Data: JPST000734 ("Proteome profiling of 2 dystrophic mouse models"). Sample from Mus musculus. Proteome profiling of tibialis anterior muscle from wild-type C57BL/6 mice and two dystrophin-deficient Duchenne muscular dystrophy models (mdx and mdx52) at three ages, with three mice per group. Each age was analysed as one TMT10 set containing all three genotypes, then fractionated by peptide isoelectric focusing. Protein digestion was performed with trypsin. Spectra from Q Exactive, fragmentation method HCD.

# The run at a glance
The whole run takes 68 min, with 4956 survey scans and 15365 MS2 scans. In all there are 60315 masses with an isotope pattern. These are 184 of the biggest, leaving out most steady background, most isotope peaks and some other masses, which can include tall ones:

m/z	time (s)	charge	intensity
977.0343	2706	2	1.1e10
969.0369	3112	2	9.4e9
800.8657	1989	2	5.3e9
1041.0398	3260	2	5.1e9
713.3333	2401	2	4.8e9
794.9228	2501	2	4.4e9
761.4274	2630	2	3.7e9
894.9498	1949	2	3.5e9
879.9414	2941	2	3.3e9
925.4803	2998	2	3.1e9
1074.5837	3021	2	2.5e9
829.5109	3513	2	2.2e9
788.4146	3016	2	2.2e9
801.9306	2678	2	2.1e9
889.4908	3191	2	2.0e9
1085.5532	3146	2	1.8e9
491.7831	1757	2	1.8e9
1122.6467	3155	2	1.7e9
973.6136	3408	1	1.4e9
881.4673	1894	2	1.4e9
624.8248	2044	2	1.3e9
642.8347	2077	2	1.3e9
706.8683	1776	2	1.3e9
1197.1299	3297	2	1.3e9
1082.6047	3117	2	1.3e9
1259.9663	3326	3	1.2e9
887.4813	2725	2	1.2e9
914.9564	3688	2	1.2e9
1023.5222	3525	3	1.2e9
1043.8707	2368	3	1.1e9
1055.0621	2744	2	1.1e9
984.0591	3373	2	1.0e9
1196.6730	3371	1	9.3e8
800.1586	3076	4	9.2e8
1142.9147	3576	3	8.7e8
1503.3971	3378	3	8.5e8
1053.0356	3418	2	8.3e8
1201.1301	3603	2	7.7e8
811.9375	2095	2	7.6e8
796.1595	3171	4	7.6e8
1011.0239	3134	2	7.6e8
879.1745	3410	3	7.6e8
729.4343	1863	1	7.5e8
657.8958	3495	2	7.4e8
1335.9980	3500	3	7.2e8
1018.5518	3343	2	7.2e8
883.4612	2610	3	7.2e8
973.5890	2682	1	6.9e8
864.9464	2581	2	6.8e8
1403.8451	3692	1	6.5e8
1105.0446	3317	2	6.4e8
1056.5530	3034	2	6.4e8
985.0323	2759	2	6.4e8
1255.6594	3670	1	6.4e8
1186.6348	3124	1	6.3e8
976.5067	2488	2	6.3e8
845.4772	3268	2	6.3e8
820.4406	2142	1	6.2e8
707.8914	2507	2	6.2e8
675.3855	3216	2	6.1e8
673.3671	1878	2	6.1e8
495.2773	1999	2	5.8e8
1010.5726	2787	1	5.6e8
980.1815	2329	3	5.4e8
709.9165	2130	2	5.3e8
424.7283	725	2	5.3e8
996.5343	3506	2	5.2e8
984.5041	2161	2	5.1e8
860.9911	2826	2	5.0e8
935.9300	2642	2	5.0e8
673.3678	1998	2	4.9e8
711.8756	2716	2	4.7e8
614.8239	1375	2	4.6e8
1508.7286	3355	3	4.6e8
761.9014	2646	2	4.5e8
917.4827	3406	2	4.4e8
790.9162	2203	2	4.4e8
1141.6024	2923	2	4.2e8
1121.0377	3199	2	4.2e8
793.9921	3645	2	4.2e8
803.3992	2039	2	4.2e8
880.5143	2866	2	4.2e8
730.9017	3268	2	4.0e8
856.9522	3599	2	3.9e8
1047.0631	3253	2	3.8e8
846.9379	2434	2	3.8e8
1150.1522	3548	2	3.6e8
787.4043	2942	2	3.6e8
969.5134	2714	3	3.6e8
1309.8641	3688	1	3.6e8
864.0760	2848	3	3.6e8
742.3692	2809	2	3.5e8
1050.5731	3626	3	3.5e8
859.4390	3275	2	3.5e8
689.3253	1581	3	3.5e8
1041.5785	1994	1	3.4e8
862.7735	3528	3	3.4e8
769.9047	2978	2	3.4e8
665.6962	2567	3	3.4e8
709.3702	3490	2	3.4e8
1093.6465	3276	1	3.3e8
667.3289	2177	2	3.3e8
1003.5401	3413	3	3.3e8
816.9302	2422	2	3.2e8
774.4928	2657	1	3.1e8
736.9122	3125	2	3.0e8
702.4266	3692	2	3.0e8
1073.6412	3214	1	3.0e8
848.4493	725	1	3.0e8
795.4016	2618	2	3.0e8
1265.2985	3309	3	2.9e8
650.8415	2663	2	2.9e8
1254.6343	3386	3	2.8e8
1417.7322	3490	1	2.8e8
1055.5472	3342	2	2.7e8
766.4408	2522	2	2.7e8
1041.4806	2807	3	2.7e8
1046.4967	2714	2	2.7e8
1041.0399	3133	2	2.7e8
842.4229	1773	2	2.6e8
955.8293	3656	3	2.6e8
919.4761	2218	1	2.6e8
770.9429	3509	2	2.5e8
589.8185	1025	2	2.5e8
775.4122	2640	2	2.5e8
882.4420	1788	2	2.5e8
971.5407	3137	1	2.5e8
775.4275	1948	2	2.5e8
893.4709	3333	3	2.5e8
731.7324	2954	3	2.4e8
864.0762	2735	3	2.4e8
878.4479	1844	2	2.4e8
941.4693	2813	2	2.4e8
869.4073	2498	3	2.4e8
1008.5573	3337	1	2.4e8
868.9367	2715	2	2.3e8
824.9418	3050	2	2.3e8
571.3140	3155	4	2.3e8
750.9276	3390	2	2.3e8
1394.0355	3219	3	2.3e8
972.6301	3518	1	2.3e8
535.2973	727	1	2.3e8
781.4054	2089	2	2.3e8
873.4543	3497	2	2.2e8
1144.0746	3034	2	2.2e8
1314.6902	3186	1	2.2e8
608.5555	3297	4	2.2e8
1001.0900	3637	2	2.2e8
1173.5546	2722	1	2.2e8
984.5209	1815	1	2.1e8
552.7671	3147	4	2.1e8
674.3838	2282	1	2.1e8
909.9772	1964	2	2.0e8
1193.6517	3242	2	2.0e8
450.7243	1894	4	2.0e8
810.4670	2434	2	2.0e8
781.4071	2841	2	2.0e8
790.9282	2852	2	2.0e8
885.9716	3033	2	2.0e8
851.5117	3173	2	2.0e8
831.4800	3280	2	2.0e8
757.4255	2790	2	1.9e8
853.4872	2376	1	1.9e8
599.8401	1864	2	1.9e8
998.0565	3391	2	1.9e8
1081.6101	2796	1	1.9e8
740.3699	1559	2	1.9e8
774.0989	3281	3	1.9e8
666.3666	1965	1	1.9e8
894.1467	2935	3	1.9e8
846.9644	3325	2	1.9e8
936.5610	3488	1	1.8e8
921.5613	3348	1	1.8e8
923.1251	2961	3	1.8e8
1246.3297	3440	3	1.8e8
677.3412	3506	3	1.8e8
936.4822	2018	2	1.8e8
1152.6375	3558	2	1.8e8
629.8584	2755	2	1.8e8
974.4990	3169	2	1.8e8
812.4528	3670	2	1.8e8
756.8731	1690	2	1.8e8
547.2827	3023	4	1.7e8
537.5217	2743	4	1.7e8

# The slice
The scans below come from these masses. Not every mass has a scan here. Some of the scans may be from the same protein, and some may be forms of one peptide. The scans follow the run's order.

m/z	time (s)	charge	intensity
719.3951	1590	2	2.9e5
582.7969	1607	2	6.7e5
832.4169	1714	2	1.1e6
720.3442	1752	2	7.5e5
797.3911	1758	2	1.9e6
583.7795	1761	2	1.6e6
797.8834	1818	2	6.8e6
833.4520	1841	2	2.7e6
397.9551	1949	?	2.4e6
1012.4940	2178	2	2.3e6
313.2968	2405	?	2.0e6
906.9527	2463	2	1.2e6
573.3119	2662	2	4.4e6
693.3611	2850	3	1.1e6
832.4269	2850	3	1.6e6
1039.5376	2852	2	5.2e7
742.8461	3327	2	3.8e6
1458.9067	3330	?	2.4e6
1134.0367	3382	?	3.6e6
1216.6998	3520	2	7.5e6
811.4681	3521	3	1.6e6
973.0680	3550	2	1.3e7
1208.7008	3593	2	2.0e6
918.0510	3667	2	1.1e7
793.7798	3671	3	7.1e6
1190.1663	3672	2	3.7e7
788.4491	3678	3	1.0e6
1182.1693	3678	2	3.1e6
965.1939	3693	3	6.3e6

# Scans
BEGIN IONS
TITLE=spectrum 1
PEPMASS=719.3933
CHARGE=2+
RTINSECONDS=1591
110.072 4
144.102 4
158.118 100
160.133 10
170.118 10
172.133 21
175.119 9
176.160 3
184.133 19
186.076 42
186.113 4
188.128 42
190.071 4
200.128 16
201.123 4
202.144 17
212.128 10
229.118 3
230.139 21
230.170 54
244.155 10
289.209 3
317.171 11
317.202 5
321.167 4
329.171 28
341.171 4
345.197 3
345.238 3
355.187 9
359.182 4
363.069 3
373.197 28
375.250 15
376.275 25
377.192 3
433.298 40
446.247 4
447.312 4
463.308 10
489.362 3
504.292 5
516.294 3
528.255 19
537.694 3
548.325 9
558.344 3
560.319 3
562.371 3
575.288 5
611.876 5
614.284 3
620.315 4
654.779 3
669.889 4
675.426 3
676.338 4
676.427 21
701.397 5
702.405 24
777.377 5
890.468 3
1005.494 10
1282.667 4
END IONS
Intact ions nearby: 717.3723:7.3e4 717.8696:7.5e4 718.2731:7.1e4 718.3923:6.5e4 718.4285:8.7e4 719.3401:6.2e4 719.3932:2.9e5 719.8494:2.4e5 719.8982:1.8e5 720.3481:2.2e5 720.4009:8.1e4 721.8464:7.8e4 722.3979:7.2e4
Match: (+229.16)-SEETTIDGK(+229.16) (90%)
Annotation:
230.170  whole tag
289.209  a1
317.202  b1
376.275  y1
433.298  y2
446.247  b2
548.325  y3
575.288  b3
676.338  b4
777.377  b5
890.468  b6
1005.494  b7

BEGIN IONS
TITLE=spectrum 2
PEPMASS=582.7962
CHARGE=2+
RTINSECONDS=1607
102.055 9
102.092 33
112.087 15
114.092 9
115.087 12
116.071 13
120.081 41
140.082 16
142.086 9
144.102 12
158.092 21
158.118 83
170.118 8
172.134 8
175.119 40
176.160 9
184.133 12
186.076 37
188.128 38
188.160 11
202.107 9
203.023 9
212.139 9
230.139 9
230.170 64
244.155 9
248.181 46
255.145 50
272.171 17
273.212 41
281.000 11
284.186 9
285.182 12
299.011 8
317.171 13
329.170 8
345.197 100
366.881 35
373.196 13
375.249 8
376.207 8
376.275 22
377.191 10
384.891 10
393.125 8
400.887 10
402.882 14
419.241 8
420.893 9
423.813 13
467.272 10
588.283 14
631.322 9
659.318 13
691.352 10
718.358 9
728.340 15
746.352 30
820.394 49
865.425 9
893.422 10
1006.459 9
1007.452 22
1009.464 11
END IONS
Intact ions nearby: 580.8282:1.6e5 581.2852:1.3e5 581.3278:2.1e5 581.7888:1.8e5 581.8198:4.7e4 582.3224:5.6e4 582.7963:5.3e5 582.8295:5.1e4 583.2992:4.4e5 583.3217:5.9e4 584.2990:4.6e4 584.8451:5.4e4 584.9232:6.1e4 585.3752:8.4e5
Match: (+229.16)-N(+0.98)ENASFPR (99%)
Annotation:
102.055  E immonium
112.087  R-NH3 immonium
120.081  F immonium
158.092  y1-NH3
175.119  y1
230.170  whole tag
255.145  y2-NH3
272.171  y2
345.197  b1
419.241  y3
588.283  b3
631.322  a4
659.318  b4
691.352  y6
718.358  a5
728.340  b5-H2O
746.352  b5
820.394  y7
865.425  a6
893.422  b6

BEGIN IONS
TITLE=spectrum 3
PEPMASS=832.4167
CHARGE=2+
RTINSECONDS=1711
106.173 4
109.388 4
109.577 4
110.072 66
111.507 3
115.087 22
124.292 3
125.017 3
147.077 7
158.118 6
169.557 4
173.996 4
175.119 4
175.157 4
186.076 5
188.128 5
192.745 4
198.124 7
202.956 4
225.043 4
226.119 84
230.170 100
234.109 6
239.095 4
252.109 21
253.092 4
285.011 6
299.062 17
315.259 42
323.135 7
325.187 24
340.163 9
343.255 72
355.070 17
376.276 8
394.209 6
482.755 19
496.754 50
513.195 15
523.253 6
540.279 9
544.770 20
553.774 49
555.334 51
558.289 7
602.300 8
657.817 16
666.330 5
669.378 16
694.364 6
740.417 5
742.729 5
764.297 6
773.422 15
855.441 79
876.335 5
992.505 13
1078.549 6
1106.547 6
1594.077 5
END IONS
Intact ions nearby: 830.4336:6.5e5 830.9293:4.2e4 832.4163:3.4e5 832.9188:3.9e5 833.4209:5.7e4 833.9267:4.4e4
Match: (+229.16)-LPDNADHNPQVSQ (99%)
Annotation:
110.072  H immonium
147.077  y1
198.124  PQ-CO internal
226.119  PQ internal
230.170  whole tag
234.109  y2
252.109  HN internal
253.092  DH internal
315.259  a1
325.187  PQV internal
340.163  NPQ internal
343.255  b1
496.754  b7++
513.195  PDNAD internal
540.279  y5-H2O
544.770  b8-H2O++
553.774  b8++
555.334  b3
558.289  y5
602.300  b9++
657.817  b10-NH3++
666.330  b10++
669.378  b4
740.417  b5
855.441  b6
992.505  b7
1078.549  a8
1106.547  b8

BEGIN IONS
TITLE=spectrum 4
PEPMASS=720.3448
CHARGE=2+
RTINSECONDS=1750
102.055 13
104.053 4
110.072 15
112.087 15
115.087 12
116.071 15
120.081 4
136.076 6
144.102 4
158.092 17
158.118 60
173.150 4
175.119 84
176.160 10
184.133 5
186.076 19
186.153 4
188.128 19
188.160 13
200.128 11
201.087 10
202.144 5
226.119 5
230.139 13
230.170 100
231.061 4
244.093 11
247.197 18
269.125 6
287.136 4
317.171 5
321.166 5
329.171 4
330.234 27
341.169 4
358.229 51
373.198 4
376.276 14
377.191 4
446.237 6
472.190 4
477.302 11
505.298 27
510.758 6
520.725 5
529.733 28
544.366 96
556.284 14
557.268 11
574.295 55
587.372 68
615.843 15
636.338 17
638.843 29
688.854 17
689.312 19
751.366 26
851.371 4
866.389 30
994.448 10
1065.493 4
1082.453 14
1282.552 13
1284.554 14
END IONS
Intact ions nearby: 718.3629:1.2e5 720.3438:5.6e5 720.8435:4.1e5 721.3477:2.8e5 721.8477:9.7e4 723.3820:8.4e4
Match: (+229.16)-QFMDDQAAER (99%)
Annotation:
102.055  E immonium
104.053  M immonium
112.087  R-NH3 immonium
120.081  F immonium
158.092  y1-NH3
175.119  y1
230.170  whole tag
287.136  y2-NH3
330.234  a1
358.229  b1
446.237  y4
477.302  a2
505.298  b2
556.284  y5-H2O
557.268  y5-NH3
574.295  y5
636.338  b3
751.366  b4
866.389  b5
994.448  b6
1065.493  b7
1082.453  y9

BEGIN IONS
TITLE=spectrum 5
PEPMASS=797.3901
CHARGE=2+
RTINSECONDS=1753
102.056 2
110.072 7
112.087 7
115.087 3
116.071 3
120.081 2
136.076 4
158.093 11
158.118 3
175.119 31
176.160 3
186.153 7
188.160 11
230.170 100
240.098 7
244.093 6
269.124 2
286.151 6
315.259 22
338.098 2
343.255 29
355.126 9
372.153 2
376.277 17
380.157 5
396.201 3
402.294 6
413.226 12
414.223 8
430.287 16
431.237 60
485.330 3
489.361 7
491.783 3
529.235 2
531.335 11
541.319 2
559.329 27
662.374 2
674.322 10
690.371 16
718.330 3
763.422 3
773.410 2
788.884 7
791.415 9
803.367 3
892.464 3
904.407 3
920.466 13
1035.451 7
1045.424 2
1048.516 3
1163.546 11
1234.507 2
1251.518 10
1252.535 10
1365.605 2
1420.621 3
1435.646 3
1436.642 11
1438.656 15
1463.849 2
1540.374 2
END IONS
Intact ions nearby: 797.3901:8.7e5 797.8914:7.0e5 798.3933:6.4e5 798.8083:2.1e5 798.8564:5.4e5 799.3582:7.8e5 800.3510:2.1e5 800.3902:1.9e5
Match: (+229.16)-LSEMTEQDQQR (99%)
Annotation:
102.056  E immonium
112.087  R-NH3 immonium
158.093  y1-NH3
175.119  y1
230.170  whole tag
244.093  QD internal
286.151  y2-NH3
315.259  a1
343.255  b1
372.153  QDQ internal
402.294  a2
413.226  y3-H2O
430.287  b2
431.237  y3
529.235  y4-NH3
531.335  a3
541.319  b3-H2O
559.329  b3
662.374  a4
674.322  y5
690.371  b4
763.422  a5
773.410  b5-H2O
788.884  p-NH3++
791.415  b5
803.367  y6
892.464  a6
904.407  y7
920.466  b6
1035.451  y8
1048.516  b7
1163.546  b8
1234.507  y10-NH3
1251.518  y10

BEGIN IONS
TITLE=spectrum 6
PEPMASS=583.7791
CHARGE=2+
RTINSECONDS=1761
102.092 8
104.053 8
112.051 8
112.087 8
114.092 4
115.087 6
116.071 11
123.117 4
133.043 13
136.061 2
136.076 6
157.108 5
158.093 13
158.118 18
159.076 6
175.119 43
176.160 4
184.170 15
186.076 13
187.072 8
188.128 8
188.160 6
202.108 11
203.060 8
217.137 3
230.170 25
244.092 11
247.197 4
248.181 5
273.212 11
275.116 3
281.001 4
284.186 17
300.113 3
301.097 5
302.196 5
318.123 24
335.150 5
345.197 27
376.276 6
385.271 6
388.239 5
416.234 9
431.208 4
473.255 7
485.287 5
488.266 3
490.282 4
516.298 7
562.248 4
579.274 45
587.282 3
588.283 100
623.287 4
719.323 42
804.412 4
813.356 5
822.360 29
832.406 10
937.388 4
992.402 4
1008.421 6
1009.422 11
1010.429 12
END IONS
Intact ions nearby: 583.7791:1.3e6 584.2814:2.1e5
Match: (+229.16)-DAGDMLC(+57.02)R (99%)
Annotation:
104.053  M immonium
112.087  R-NH3 immonium
133.043  C(cam) immonium
157.108  y1-H2O
158.093  y1-NH3
175.119  y1
230.170  whole tag
244.092  AGD internal
318.123  y2-NH3
335.150  y2
345.197  b1
388.239  a2
416.234  b2
431.208  y3-NH3
473.255  b3
562.248  y4-NH3
579.274  y4
588.283  b4
719.323  b5
804.412  a6
822.360  y7
832.406  b6

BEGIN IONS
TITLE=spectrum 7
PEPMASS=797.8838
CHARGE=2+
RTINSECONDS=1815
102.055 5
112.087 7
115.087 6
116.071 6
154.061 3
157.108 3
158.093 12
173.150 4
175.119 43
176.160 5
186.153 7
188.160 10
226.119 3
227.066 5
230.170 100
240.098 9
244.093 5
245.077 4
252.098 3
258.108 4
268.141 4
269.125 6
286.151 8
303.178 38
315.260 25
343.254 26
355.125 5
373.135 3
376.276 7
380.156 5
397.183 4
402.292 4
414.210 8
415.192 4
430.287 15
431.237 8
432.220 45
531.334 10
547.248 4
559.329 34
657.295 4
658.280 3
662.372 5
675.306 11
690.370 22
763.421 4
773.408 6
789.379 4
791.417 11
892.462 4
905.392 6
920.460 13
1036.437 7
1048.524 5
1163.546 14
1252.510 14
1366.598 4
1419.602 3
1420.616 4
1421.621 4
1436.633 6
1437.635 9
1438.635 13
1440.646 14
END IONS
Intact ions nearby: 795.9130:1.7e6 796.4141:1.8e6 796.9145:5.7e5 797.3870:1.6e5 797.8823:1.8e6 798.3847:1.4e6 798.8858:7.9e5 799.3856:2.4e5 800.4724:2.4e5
Compared with scan 5, this peptide measures about 0.99 Da heavier. Recurring here: scan 5's b2, b3, b4, b5, b6, b7, b8 and y1. Shifted by that mass: that scan's y3 to 432.220, y5 to 675.306, y7 to 905.392, y8 to 1036.437, y10 to 1252.510.
Match: (+229.16)-LSEMTEQDQ(+0.98)QR (90%); or (+229.16)-LSEMTEQDQQ(+0.98)R (5%)
Annotation (first sequence):
102.055  E immonium
112.087  R-NH3 immonium
157.108  y1-H2O
158.093  y1-NH3
175.119  y1
230.170  whole tag
240.098  EQ-H2O internal
244.093  QD internal
245.077  DQ(+0.98) internal
258.108  EQ internal
286.151  y2-NH3
303.178  y2
315.260  a1
343.254  b1
355.125  EQD-H2O internal
373.135  EQD internal
402.292  a2
414.210  y3-H2O
415.192  y3-NH3
430.287  b2
432.220  y3
531.334  a3
547.248  y4
559.329  b3
657.295  y5-H2O
658.280  y5-NH3
662.372  a4
675.306  y5
690.370  b4
763.421  a5
773.408  b5-H2O
791.417  b5
892.462  a6
905.392  y7
920.460  b6
1036.437  y8
1048.524  b7
1163.546  b8
1252.510  y10

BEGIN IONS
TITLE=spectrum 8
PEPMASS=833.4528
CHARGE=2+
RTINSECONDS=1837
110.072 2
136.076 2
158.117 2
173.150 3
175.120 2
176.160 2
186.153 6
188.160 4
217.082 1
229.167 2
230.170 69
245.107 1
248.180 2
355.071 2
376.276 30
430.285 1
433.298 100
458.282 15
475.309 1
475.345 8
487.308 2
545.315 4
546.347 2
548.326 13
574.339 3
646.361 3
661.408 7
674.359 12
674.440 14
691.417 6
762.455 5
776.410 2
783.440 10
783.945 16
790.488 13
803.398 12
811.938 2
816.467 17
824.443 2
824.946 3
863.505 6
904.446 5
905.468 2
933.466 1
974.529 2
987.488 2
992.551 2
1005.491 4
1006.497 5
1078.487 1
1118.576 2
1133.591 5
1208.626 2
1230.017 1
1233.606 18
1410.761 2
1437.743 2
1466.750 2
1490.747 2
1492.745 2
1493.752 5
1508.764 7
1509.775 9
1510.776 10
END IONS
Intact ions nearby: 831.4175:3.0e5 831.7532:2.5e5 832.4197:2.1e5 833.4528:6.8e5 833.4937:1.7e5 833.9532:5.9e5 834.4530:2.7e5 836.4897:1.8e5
Against scan 1, the neutral mass is about 228.12 Da heavier. Shared peaks include that scan's y1, y2 and y3. Moved by the same mass: scan 1's b1 to 545.315 (b2 here), b2 to 674.359 (b3 here), b3 to 803.398 (b4 here), b4 to 904.446 (b5 here), b5 to 1005.491 (b6 here).
Match: (+229.16)-K(+100.02)SEETTIDGK(+229.16) (90%)
Annotation:
217.082  SE internal
230.170  whole tag
376.276  y1
430.285  a1
433.298  y2
458.282  b1
545.315  b2
548.326  y3
646.361  a3
661.408  y4
674.359  b3
762.455  y5
803.398  b4
824.443  p-H2O++
824.946  p-NH3++
863.505  y6
904.446  b5
974.529  y7-H2O
987.488  b6-H2O
992.551  y7
1005.491  b6
1006.497  b6 M+1
1118.576  b7
1208.626  y9
1233.606  b8

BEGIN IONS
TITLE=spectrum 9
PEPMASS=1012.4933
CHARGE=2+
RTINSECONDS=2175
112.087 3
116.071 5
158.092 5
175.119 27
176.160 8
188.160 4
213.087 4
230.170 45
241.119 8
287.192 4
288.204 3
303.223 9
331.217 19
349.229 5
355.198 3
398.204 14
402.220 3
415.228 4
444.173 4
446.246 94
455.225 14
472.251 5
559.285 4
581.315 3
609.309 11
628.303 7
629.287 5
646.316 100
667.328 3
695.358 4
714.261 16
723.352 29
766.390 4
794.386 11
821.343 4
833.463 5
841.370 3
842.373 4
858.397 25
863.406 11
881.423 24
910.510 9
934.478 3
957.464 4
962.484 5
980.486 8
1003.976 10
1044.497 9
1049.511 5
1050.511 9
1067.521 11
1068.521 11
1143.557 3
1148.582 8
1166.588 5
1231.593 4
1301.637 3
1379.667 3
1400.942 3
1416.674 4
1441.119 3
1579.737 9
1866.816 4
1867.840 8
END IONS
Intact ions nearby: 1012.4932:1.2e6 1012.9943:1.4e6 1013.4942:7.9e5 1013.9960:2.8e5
Match: (+229.16)-TDYNASVSVPDSSGPE(+14.02)R (90%)
Annotation:
112.087  R-NH3 immonium
158.092  y1-NH3
175.119  y1
213.087  PD internal
230.170  whole tag
241.119  PE(+14.02) internal
303.223  a1
331.217  b1
398.204  y3-NH3
415.228  y3
444.173  PDSSG internal
446.246  b2
455.225  y4-NH3
472.251  y4
559.285  y5
581.315  a3
609.309  b3
628.303  y6-H2O
629.287  y6-NH3
646.316  y6
695.358  a4
723.352  b4
766.390  a5
794.386  b5
841.370  y8-NH3
858.397  y8
863.406  b6-H2O
881.423  b6
957.464  y9
962.484  b7-H2O
980.486  b7
1003.976  p-NH3++
1044.497  y10
1049.511  b8-H2O
1067.521  b8
1068.521  b8 M+1
1143.557  y11
1148.582  b9-H2O
1166.588  b9
1301.637  y13

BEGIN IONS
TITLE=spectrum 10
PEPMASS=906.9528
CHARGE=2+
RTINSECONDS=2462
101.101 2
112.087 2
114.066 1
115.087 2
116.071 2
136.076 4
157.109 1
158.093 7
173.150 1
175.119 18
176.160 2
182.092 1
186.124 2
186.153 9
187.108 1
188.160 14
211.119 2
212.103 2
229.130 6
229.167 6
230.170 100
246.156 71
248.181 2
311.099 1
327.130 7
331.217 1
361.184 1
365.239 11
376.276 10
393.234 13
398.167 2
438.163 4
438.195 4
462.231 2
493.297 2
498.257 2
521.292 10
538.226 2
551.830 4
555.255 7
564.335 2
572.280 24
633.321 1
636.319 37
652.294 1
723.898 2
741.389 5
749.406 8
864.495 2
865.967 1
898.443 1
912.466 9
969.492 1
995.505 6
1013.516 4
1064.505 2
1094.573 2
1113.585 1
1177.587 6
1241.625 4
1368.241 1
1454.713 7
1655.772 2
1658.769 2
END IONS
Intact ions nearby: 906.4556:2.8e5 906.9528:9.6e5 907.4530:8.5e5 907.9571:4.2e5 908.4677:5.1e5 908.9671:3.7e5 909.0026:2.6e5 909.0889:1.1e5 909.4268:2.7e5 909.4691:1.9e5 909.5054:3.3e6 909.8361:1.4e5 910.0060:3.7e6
Match: (+229.16)-YQDLYTVEPNN(+0.98)AR (99%)
Annotation:
112.087  R-NH3 immonium
136.076  Y immonium
157.109  y1-H2O
158.093  y1-NH3
175.119  y1
212.103  PN internal
229.130  y2-NH3
230.170  whole tag
246.156  y2
327.130  PNN(+0.98) internal
361.184  y3
365.239  a1
393.234  b1
398.167  PNN(+0.98)A internal
493.297  a2
521.292  b2
555.255  y5-NH3
572.280  y5
636.319  b3
749.406  b4
898.443  p-NH3++
912.466  b5
995.505  b6-H2O
1013.516  b6
1064.505  y9
1094.573  b7-H2O
1177.587  y10
1241.625  b8

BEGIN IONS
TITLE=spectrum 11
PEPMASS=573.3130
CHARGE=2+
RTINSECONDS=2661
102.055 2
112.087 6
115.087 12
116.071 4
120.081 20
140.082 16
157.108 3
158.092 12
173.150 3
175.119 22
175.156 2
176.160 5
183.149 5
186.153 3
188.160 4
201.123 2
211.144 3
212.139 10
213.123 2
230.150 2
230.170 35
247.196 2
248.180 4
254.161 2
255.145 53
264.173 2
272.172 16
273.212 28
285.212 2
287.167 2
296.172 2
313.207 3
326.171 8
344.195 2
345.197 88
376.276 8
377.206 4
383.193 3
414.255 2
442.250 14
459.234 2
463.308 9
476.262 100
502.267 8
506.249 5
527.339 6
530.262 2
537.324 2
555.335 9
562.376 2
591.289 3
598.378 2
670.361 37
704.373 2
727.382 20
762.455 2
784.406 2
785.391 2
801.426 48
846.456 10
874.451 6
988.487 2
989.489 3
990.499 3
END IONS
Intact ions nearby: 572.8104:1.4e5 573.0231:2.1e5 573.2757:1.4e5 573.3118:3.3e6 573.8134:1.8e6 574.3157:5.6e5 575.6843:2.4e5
Match: (+229.16)-DPLDGFPR (99%)
Annotation:
112.087  R-NH3 immonium
120.081  F immonium
157.108  y1-H2O
158.092  y1-NH3
175.119  y1
183.149  PL-CO internal
211.144  PL internal
230.170  whole tag
254.161  y2-H2O
255.145  y2-NH3
272.172  y2
326.171  PLD internal
345.197  b1
383.193  PLDG internal
414.255  a2
442.250  b2
459.234  y4-NH3
476.262  y4
527.339  a3
530.262  PLDGF internal
537.324  b3-H2O
555.335  b3
591.289  y5
670.361  b4
704.373  y6
727.382  b5
784.406  y7-NH3
801.426  y7
846.456  a6
874.451  b6

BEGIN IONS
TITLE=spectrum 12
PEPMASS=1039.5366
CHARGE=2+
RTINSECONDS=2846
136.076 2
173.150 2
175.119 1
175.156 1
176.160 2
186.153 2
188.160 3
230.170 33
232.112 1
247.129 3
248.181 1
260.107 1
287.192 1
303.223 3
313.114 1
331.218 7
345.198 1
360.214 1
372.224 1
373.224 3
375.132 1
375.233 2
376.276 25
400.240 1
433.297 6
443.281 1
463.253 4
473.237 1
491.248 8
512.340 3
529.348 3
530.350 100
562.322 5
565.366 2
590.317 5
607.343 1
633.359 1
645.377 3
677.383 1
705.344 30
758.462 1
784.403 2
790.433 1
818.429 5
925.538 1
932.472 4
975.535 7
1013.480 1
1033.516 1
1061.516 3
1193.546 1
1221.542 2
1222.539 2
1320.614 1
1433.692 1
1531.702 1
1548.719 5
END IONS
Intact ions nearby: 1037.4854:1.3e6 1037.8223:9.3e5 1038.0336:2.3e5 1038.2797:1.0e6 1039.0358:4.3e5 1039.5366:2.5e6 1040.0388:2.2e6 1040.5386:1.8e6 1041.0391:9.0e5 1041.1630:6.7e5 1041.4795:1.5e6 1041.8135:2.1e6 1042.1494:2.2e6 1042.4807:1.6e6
Match: (+229.16)-TC(+57.02)VDINEC(+57.02)VLDPGK(+229.16) (99%)
Annotation:
230.170  whole tag
232.112  C(+57.02)V-CO internal
260.107  C(+57.02)V internal
303.223  a1
331.218  b1
375.132  C(+57.02)VD internal
376.276  y1
433.297  y2
463.253  a2
473.237  b2-H2O
491.248  b2
512.340  y3-H2O
530.350  y3
562.322  a3
590.317  b3
645.377  y4
705.344  b4
758.462  y5
790.433  a5
818.429  b5
932.472  b6
1033.516  a7
1061.516  b7
1193.546  a8
1221.542  b8
1222.539  b8 M+1
1320.614  b9
1433.692  b10
1531.702  b11-NH3
1548.719  b11

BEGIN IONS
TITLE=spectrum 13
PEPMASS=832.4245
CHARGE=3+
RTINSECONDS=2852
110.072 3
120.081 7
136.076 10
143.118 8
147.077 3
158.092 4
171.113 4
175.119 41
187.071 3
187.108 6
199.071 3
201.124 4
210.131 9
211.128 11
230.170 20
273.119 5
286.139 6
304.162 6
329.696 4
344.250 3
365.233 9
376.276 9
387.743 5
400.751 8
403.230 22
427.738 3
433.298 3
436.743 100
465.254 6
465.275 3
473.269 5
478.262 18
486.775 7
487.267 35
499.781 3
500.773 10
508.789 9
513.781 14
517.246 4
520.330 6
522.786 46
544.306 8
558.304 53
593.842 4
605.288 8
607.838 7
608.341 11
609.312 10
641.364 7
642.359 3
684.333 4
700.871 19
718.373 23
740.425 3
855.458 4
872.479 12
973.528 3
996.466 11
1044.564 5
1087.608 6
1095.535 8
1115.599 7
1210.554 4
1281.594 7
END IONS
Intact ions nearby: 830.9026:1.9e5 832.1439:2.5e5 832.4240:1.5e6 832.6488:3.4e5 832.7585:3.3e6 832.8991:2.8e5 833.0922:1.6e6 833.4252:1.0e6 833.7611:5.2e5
Match: (+229.16)-RGTGGVDTAAVADVYDISN(+0.98)IDR (98%)
Annotation:
136.076  Y immonium
143.118  AV-CO internal
158.092  y1-NH3
171.113  AV internal
175.119  y1
187.071  AD internal
201.124  IS internal
230.170  whole tag
273.119  y2-NH3
286.139  VAD internal
329.696  b5++
403.230  y3
427.738  b7-H2O++
436.743  b7++
478.262  b8-H2O++
487.267  b8++
513.781  b9-H2O++
522.786  b9++
558.304  b10++
605.288  y5
607.838  b11++
700.871  b13++
718.373  y6
740.425  b6-NH3
855.458  b7-NH3
872.479  b7
973.528  b8
996.466  y8
1044.564  b9
1087.608  a10
1095.535  y9
1115.599  b10
1210.554  y10
1281.594  y11

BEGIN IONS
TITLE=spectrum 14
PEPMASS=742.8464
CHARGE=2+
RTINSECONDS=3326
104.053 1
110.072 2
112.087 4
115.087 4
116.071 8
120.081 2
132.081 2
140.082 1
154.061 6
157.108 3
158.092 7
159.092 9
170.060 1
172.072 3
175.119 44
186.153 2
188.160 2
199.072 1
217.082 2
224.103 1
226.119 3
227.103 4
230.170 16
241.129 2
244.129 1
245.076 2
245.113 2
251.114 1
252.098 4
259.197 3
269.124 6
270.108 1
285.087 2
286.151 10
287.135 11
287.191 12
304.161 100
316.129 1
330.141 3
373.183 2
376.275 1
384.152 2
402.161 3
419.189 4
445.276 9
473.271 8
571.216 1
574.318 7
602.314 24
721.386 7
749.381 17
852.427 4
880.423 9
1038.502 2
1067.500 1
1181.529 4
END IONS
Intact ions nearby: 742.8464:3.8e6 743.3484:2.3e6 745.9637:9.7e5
Match: (+229.16)-GWEFMWN(+0.98)ER (99%)
Annotation:
104.053  M immonium
112.087  R-NH3 immonium
120.081  F immonium
157.108  y1-H2O
158.092  y1-NH3
159.092  W immonium
175.119  y1
217.082  N(+0.98)E-CO internal
230.170  whole tag
245.076  N(+0.98)E internal
259.197  a1
286.151  y2-H2O
287.135  y2-NH3
287.191  b1
304.161  y2
316.129  WE internal
402.161  y3-NH3
419.189  y3
445.276  a2
473.271  b2
574.318  a3
602.314  b3
721.386  a4
749.381  b4
852.427  a5
880.423  b5
1181.529  b7

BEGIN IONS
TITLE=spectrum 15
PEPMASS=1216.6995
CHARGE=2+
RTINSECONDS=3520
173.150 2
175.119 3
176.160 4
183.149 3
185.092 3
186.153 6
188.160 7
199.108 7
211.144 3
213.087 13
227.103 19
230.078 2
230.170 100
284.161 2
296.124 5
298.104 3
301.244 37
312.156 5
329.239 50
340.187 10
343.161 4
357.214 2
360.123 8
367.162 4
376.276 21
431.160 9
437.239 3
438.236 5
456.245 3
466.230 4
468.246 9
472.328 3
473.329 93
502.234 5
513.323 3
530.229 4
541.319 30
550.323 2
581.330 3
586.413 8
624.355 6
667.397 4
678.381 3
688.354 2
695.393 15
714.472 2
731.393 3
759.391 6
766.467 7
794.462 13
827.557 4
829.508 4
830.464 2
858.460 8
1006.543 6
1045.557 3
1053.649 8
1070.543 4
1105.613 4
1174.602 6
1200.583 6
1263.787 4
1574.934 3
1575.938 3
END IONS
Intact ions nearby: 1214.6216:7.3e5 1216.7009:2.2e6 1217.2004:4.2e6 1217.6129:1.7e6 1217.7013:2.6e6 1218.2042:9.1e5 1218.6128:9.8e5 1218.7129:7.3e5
Match: (+229.16)-VPDM(+15.99)AVPDVPLPELQLPK(+229.16) (99%)
Annotation:
183.149  PL-CO internal
185.092  PD-CO internal
199.108  PE-CO internal
211.144  PL internal
213.087  PD internal
227.103  PE internal
230.170  whole tag
301.244  a1
312.156  VPD internal
329.239  b1
340.187  LPE internal
360.123  PDM(+15.99) internal
376.276  y1
431.160  PDM(+15.99)A internal
437.239  PLPE internal
468.246  PELQ internal
473.329  y2
513.323  a3
530.229  PDM(+15.99)AV internal
541.319  b3
550.323  PLPEL internal
581.330  PELQL internal
586.413  y3
624.355  b4-CH4SO
678.381  PLPELQ internal
688.354  b4
695.393  b5-CH4SO
714.472  y4
731.393  a5
759.391  b5
794.462  b6-CH4SO
827.557  y5
830.464  a6
858.460  b6
1006.543  b8-CH4SO
1053.649  y7
1070.543  b8
1105.613  b9-CH4SO
1263.787  y9
1574.934  y12
1575.938  y12 M+1

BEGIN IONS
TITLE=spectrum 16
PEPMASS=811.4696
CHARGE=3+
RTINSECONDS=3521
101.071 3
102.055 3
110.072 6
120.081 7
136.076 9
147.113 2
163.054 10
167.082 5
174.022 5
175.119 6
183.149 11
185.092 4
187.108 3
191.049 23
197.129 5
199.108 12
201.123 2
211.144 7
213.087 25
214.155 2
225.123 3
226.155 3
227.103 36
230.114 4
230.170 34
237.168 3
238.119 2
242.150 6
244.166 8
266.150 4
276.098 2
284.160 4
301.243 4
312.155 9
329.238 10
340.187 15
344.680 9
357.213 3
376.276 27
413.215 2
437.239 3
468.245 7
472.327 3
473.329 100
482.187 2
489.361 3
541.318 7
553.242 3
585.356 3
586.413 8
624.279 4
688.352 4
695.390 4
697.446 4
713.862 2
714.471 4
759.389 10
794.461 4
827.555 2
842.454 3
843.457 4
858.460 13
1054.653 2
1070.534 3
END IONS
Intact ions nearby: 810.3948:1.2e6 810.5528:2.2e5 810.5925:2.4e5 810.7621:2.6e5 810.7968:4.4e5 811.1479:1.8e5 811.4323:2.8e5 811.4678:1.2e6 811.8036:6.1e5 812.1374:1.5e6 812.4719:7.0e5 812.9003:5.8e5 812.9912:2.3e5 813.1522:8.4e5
Same neutral mass as scan 15, in a different charge state and at about the same time. The peaks in common include that scan's b5, b6, b8, y1, y2, y3, y4 and y5.
Match: (+229.16)-VPDM(+15.99)AVPDVPLPELQLPK(+229.16) (99%)
Annotation:
101.071  Q immonium
102.055  E immonium
230.170  whole tag
237.168  y2++
301.243  a1
312.155  VPD internal
329.238  b1
340.187  LPE internal
376.276  y1
437.239  PLPE internal
468.245  PELQ internal
473.329  y2
541.318  b3
586.413  y3
688.352  b4
695.390  b5-CH4SO
697.446  y4-NH3
714.471  y4
759.389  b5
794.461  b6-CH4SO
827.555  y5
858.460  b6
1070.534  b8

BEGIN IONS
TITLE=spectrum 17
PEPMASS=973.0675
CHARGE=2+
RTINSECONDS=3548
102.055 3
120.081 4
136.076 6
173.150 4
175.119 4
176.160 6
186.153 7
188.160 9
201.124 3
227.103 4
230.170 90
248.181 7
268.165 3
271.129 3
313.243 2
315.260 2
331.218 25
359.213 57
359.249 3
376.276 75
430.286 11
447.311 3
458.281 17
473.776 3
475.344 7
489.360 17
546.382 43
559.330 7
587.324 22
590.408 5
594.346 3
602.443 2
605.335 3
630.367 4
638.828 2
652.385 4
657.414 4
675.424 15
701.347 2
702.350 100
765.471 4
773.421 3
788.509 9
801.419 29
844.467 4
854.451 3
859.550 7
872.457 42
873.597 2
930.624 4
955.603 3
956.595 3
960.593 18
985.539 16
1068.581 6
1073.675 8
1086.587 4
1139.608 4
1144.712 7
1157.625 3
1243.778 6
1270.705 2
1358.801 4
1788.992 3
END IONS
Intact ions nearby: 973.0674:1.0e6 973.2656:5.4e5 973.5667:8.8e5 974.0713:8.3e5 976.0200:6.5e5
Match: (+229.16)-EVEN(+0.98)VAITALEGLK(+229.16) (99%)
Annotation:
102.055  E immonium
230.170  whole tag
331.218  a1
359.213  b1
359.249  y1-NH3
376.276  y1
430.286  a2
458.281  b2
489.360  y2
546.382  y3
559.330  a3
587.324  b3
657.414  y4-H2O
675.424  y4
702.350  b4
773.421  a5
788.509  y5
801.419  b5
844.467  a6
854.451  b6-H2O
859.550  y6
872.457  b6
960.593  y7
985.539  b7
1068.581  b8-H2O
1073.675  y8
1086.587  b8
1139.608  b9-H2O
1144.712  y9
1157.625  b9
1243.778  y10
1270.705  b10
1358.801  y11

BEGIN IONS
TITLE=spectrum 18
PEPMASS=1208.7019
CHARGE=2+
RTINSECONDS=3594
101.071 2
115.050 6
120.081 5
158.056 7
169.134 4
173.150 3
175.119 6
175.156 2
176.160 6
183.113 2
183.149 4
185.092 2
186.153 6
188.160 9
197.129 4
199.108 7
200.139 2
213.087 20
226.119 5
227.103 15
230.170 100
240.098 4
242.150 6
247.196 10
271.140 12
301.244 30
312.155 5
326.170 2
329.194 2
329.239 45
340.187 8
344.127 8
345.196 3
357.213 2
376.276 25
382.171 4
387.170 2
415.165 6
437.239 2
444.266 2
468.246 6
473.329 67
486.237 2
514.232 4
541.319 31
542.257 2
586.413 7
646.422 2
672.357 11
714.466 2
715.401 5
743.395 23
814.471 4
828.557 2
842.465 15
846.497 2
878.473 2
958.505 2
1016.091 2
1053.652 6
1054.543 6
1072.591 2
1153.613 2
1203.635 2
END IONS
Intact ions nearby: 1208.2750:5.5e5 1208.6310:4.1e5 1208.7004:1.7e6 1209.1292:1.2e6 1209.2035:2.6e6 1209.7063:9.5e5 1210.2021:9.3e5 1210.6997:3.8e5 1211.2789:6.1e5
Compared with scan 15, this peptide measures about 16.00 Da lighter. Recurring here: scan 15's b1, b3, y1, y2, y3, y4 and y7. Shifted by that mass: that scan's b4 to 672.357, b5 to 743.395, b6 to 842.465, b8 to 1054.543.
Match: (+229.16)-VPDMAVPDVPLPELQLPK(+229.16) (99%)
Annotation:
101.071  Q immonium
169.134  VP-CO internal
185.092  PD-CO internal
197.129  VP internal
199.108  PE-CO internal
213.087  PD internal
227.103  PE internal
230.170  whole tag
242.150  LQ internal
301.244  a1
312.155  VPD internal
329.239  b1
340.187  LPE internal
344.127  PDM internal
376.276  y1
415.165  PDMA internal
437.239  PLPE internal
468.246  PELQ internal
473.329  y2
514.232  PDMAV internal
541.319  b3
586.413  y3
672.357  b4
714.466  y4
715.401  a5
743.395  b5
814.471  a6
842.465  b6
1053.652  y7
1054.543  b8
1153.613  b9

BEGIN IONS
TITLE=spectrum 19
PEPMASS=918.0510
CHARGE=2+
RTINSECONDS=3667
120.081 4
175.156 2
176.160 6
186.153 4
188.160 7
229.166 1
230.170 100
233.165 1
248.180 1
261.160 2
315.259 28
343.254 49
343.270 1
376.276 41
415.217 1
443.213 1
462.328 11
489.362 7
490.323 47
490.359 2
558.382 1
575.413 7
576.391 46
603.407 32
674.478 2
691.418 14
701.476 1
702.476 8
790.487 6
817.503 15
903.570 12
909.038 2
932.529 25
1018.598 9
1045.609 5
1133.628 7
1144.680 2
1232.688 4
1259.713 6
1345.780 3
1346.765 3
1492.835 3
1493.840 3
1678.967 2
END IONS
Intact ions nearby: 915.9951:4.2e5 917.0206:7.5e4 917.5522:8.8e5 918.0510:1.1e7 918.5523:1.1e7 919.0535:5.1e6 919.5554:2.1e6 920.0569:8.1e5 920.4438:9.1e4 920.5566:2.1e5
Match: (+229.16)-LFLVDDLVDSLK(+229.16) (99%)
Annotation:
120.081  F immonium
230.170  whole tag
233.165  FL-CO internal
261.160  FL internal
315.259  a1
343.254  b1
376.276  y1
415.217  LVDS internal
443.213  LVDD internal
462.328  a2
489.362  y2
490.323  b2
558.382  y3-H2O
575.413  a3
576.391  y3
603.407  b3
674.478  a4
691.418  y4
702.476  b4
790.487  y5
817.503  b5
903.570  y6
909.038  p-H2O++
932.529  b6
1018.598  y7
1045.609  b7
1133.628  y8
1144.680  b8
1232.688  y9
1259.713  b9
1345.780  y10
1492.835  y11
1493.840  y11 M+1

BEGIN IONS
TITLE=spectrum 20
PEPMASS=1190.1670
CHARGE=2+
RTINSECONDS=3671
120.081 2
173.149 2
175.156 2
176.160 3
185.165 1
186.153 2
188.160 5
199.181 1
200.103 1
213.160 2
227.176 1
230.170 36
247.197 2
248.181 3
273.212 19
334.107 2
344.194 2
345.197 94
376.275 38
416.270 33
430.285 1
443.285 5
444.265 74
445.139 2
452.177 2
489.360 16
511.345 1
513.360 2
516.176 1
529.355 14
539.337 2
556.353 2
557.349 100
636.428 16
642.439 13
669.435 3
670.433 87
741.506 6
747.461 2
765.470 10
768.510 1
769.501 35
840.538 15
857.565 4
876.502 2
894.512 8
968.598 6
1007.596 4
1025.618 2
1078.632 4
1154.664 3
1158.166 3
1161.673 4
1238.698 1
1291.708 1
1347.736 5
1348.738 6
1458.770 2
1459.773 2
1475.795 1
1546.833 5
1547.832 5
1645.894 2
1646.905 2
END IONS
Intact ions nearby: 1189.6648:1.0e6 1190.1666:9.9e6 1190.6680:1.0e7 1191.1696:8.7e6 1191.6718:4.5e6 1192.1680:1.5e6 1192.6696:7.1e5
Match: (+229.16)-DVLLVAQGEM(+15.99)ALEEFLK(+229.16) (99%)
Annotation:
120.081  F immonium
185.165  VL-CO internal
199.181  LL-CO internal
200.103  AQ internal
213.160  VL internal
227.176  LL internal
230.170  whole tag
334.107  GEM(+15.99) internal
345.197  b1
376.275  y1
416.270  a2
444.265  b2
489.360  y2
529.355  a3
539.337  b3-H2O
557.349  b3
636.428  y3
642.439  a4
670.433  b4
741.506  a5
747.461  y4-H2O
765.470  y4
769.501  b5
840.538  b6
876.502  y5-H2O
894.512  y5
968.598  b7
1007.596  y6
1025.618  b8
1078.632  y7
1154.664  b9
1158.166  p-CH4SO++
1161.673  y8-CH4SO
1347.736  y10-CH4SO
1348.738  y10-CH4SO M+1
1475.795  y11-CH4SO
1546.833  y12-CH4SO
1547.832  y12-CH4SO M+1
1645.894  y13-CH4SO
1646.905  y13-CH4SO M+1

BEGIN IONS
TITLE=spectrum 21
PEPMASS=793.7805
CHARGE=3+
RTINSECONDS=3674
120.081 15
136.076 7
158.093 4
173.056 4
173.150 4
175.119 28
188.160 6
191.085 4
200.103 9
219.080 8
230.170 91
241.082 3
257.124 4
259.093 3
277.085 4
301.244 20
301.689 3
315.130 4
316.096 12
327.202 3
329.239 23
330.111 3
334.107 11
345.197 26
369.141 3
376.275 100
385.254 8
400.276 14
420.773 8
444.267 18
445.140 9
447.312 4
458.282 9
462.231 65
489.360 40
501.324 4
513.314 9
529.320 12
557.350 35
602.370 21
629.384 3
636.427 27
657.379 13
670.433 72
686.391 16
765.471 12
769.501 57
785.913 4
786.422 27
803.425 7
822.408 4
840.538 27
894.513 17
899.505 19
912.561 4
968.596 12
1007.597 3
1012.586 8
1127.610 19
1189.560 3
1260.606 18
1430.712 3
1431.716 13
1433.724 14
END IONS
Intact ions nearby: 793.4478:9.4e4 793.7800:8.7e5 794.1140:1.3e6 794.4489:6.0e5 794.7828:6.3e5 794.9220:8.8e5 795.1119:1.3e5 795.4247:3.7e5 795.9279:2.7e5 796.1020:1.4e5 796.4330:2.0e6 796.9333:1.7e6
The same neutral mass as scan 20, in a different charge state and at about the same time. Shared peaks include scan 20's b6, b7, y1, y2, y3, y4, y5 and y6.
Match: (+229.16)-DVLLVAQGEM(+15.99)ALEEFLK(+229.16) (99%)
Annotation:
120.081  F immonium
191.085  M(+15.99)A-CO internal
200.103  AQ internal
219.080  M(+15.99)A internal
230.170  whole tag
241.082  EE-H2O internal
257.124  AQG internal
259.093  EE internal
277.085  EM(+15.99) internal
315.130  QGE internal
316.096  GEM(+15.99)-H2O internal
334.107  GEM(+15.99) internal
345.197  b1
376.275  y1
444.267  b2
489.360  y2
557.350  b3
636.427  y3
670.433  b4
765.471  y4
769.501  b5
840.538  b6
894.513  y5
968.596  b7
1007.597  y6

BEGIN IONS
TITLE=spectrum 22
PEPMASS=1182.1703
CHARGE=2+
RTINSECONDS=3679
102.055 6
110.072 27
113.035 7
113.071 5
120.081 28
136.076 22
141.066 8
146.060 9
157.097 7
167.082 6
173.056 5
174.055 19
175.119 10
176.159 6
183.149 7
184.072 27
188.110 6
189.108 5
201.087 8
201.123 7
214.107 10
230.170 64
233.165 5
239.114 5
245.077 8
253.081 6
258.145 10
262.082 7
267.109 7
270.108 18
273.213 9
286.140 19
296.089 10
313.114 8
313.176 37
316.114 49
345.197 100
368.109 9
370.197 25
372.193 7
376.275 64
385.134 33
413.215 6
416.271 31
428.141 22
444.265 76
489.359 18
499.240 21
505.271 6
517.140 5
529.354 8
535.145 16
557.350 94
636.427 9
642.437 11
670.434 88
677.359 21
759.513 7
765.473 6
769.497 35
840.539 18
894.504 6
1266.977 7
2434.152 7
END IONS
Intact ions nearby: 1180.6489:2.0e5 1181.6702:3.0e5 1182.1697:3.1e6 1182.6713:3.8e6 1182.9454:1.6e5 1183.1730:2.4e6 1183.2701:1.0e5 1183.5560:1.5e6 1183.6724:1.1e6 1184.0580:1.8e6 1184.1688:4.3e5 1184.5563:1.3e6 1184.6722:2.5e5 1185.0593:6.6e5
Relative to scan 20, the neutral mass is about 15.99 Da lighter. Recurring here: scan 20's b3, b4, b5, b6, y1, y2, y3 and y4.
Match: (+229.16)-DVLLVAQGEMALEEFLK(+229.16) (99%)
Annotation:
102.055  E immonium
120.081  F immonium
230.170  whole tag
345.197  b1
376.275  y1
416.271  a2
444.265  b2
489.359  y2
529.354  a3
557.350  b3
636.427  y3
642.437  a4
670.434  b4
765.473  y4
769.497  b5
840.539  b6

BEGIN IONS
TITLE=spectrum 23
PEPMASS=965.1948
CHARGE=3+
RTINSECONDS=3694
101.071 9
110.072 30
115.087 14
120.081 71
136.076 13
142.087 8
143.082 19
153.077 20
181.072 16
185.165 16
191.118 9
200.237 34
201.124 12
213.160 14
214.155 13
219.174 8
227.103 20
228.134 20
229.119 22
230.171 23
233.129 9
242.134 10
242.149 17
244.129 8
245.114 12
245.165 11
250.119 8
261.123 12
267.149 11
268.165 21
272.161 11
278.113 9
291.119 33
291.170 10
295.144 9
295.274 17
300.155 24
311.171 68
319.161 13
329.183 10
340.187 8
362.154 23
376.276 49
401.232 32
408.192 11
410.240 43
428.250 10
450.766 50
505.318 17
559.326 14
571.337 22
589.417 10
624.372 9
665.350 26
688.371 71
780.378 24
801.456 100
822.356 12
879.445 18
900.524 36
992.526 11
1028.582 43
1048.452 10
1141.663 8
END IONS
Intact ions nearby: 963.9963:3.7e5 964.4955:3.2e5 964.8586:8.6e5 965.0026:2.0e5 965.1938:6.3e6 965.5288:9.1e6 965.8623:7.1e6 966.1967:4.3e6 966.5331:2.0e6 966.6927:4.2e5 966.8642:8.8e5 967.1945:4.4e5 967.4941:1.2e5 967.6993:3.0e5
Match: (+229.16)-SE(+14.02)VELVQIVIDGVNYLVDC(+57.02)EK(+229.16) (85%)
Annotation:
101.071  Q immonium
136.076  Y immonium
230.171  whole tag
376.276  y1
505.318  y2
559.326  b3
665.350  y3
688.371  b4
780.378  y4
801.456  b5
879.445  y5
900.524  b6
992.526  y6
1028.582  b7
1141.663  b8

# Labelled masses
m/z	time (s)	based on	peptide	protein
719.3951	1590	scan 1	(+229.16)-SEETTIDGK(+229.16)	Trdn
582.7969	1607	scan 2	(+229.16)-N(+0.98)ENASFPR	Rtn4
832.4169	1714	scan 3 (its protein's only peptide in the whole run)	(+229.16)-LPDNADHNPQVSQ	Ecd (rests on one peptide)
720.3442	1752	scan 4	(+229.16)-QFMDDQAAER	Pcnt
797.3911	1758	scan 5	(+229.16)-LSEMTEQDQQR	Ckmt2
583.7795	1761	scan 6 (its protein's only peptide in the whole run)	(+229.16)-DAGDMLC(+57.02)R	Tap1 (rests on one peptide)
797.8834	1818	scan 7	(+229.16)-LSEMTEQDQ(+0.98)QR (site uncertain)	Ckmt2
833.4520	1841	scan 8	(+229.16)-K(+100.02)SEETTIDGK(+229.16)	Trdn
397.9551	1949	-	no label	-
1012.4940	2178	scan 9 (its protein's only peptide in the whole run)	(+229.16)-TDYNASVSVPDSSGPE(+14.02)R	Hnrnpk (rests on one peptide)
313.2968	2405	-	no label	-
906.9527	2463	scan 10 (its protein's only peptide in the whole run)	(+229.16)-YQDLYTVEPNN(+0.98)AR	Cacna2d1 (rests on one peptide)
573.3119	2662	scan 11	(+229.16)-DPLDGFPR	Pcnt
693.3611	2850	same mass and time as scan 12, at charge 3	(+229.16)-TC(+57.02)VDINEC(+57.02)VLDPGK(+229.16)	Fbn1
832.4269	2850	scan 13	(+229.16)-RGTGGVDTAAVADVYDISN(+0.98)IDR	Ckmt2
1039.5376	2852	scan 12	(+229.16)-TC(+57.02)VDINEC(+57.02)VLDPGK(+229.16)	Fbn1
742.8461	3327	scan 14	(+229.16)-GWEFMWN(+0.98)ER	Ckmt2 (or a close relative)
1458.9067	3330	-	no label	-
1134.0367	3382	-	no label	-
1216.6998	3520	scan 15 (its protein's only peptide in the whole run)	(+229.16)-VPDM(+15.99)AVPDVPLPELQLPK(+229.16)	Prx (rests on one peptide)
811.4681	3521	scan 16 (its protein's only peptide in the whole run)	(+229.16)-VPDM(+15.99)AVPDVPLPELQLPK(+229.16)	Prx (rests on one peptide)
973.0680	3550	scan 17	(+229.16)-EVEN(+0.98)VAITALEGLK(+229.16)	Ckmt2
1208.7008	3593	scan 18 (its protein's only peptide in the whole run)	(+229.16)-VPDMAVPDVPLPELQLPK(+229.16)	Prx (rests on one peptide)
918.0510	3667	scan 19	(+229.16)-LFLVDDLVDSLK(+229.16)	Rtn4
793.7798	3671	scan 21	(+229.16)-DVLLVAQGEM(+15.99)ALEEFLK(+229.16)	Dync1h1
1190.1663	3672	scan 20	(+229.16)-DVLLVAQGEM(+15.99)ALEEFLK(+229.16)	Dync1h1
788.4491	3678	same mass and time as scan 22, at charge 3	(+229.16)-DVLLVAQGEMALEEFLK(+229.16)	Dync1h1
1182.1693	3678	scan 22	(+229.16)-DVLLVAQGEMALEEFLK(+229.16)	Dync1h1
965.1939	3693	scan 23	(+229.16)-SE(+14.02)VELVQIVIDGVNYLVDC(+57.02)EK(+229.16)	Ckmt2

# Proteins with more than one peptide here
- Scans 1 and 8: 2 peptides of Triadin (Trdn, E9Q9K5). These scans cover residues 334-343 of its 693 residues.
- Scans 2 and 19: 2 peptides of Reticulon-4 (Rtn4, Q99P72). These scans cover residues 422-429 and 1079-1090 of its 1162 residues.
- Scans 4 and 11: 2 peptides of Pericentrin (Pcnt, P48725). These scans cover residues 1256-1265 and 2062-2069 of its 2898 residues.
- Scans 5, 7, 13, 14, 17 and 23: 5 peptides of Creatine kinase S-type, mitochondrial (Ckmt2, Q6P8J7). These scans cover residues 187-200, 210-220, 302-310, 354-375 and 379-399 of its 419 residues. 1 of the peptides could also come from a close relative.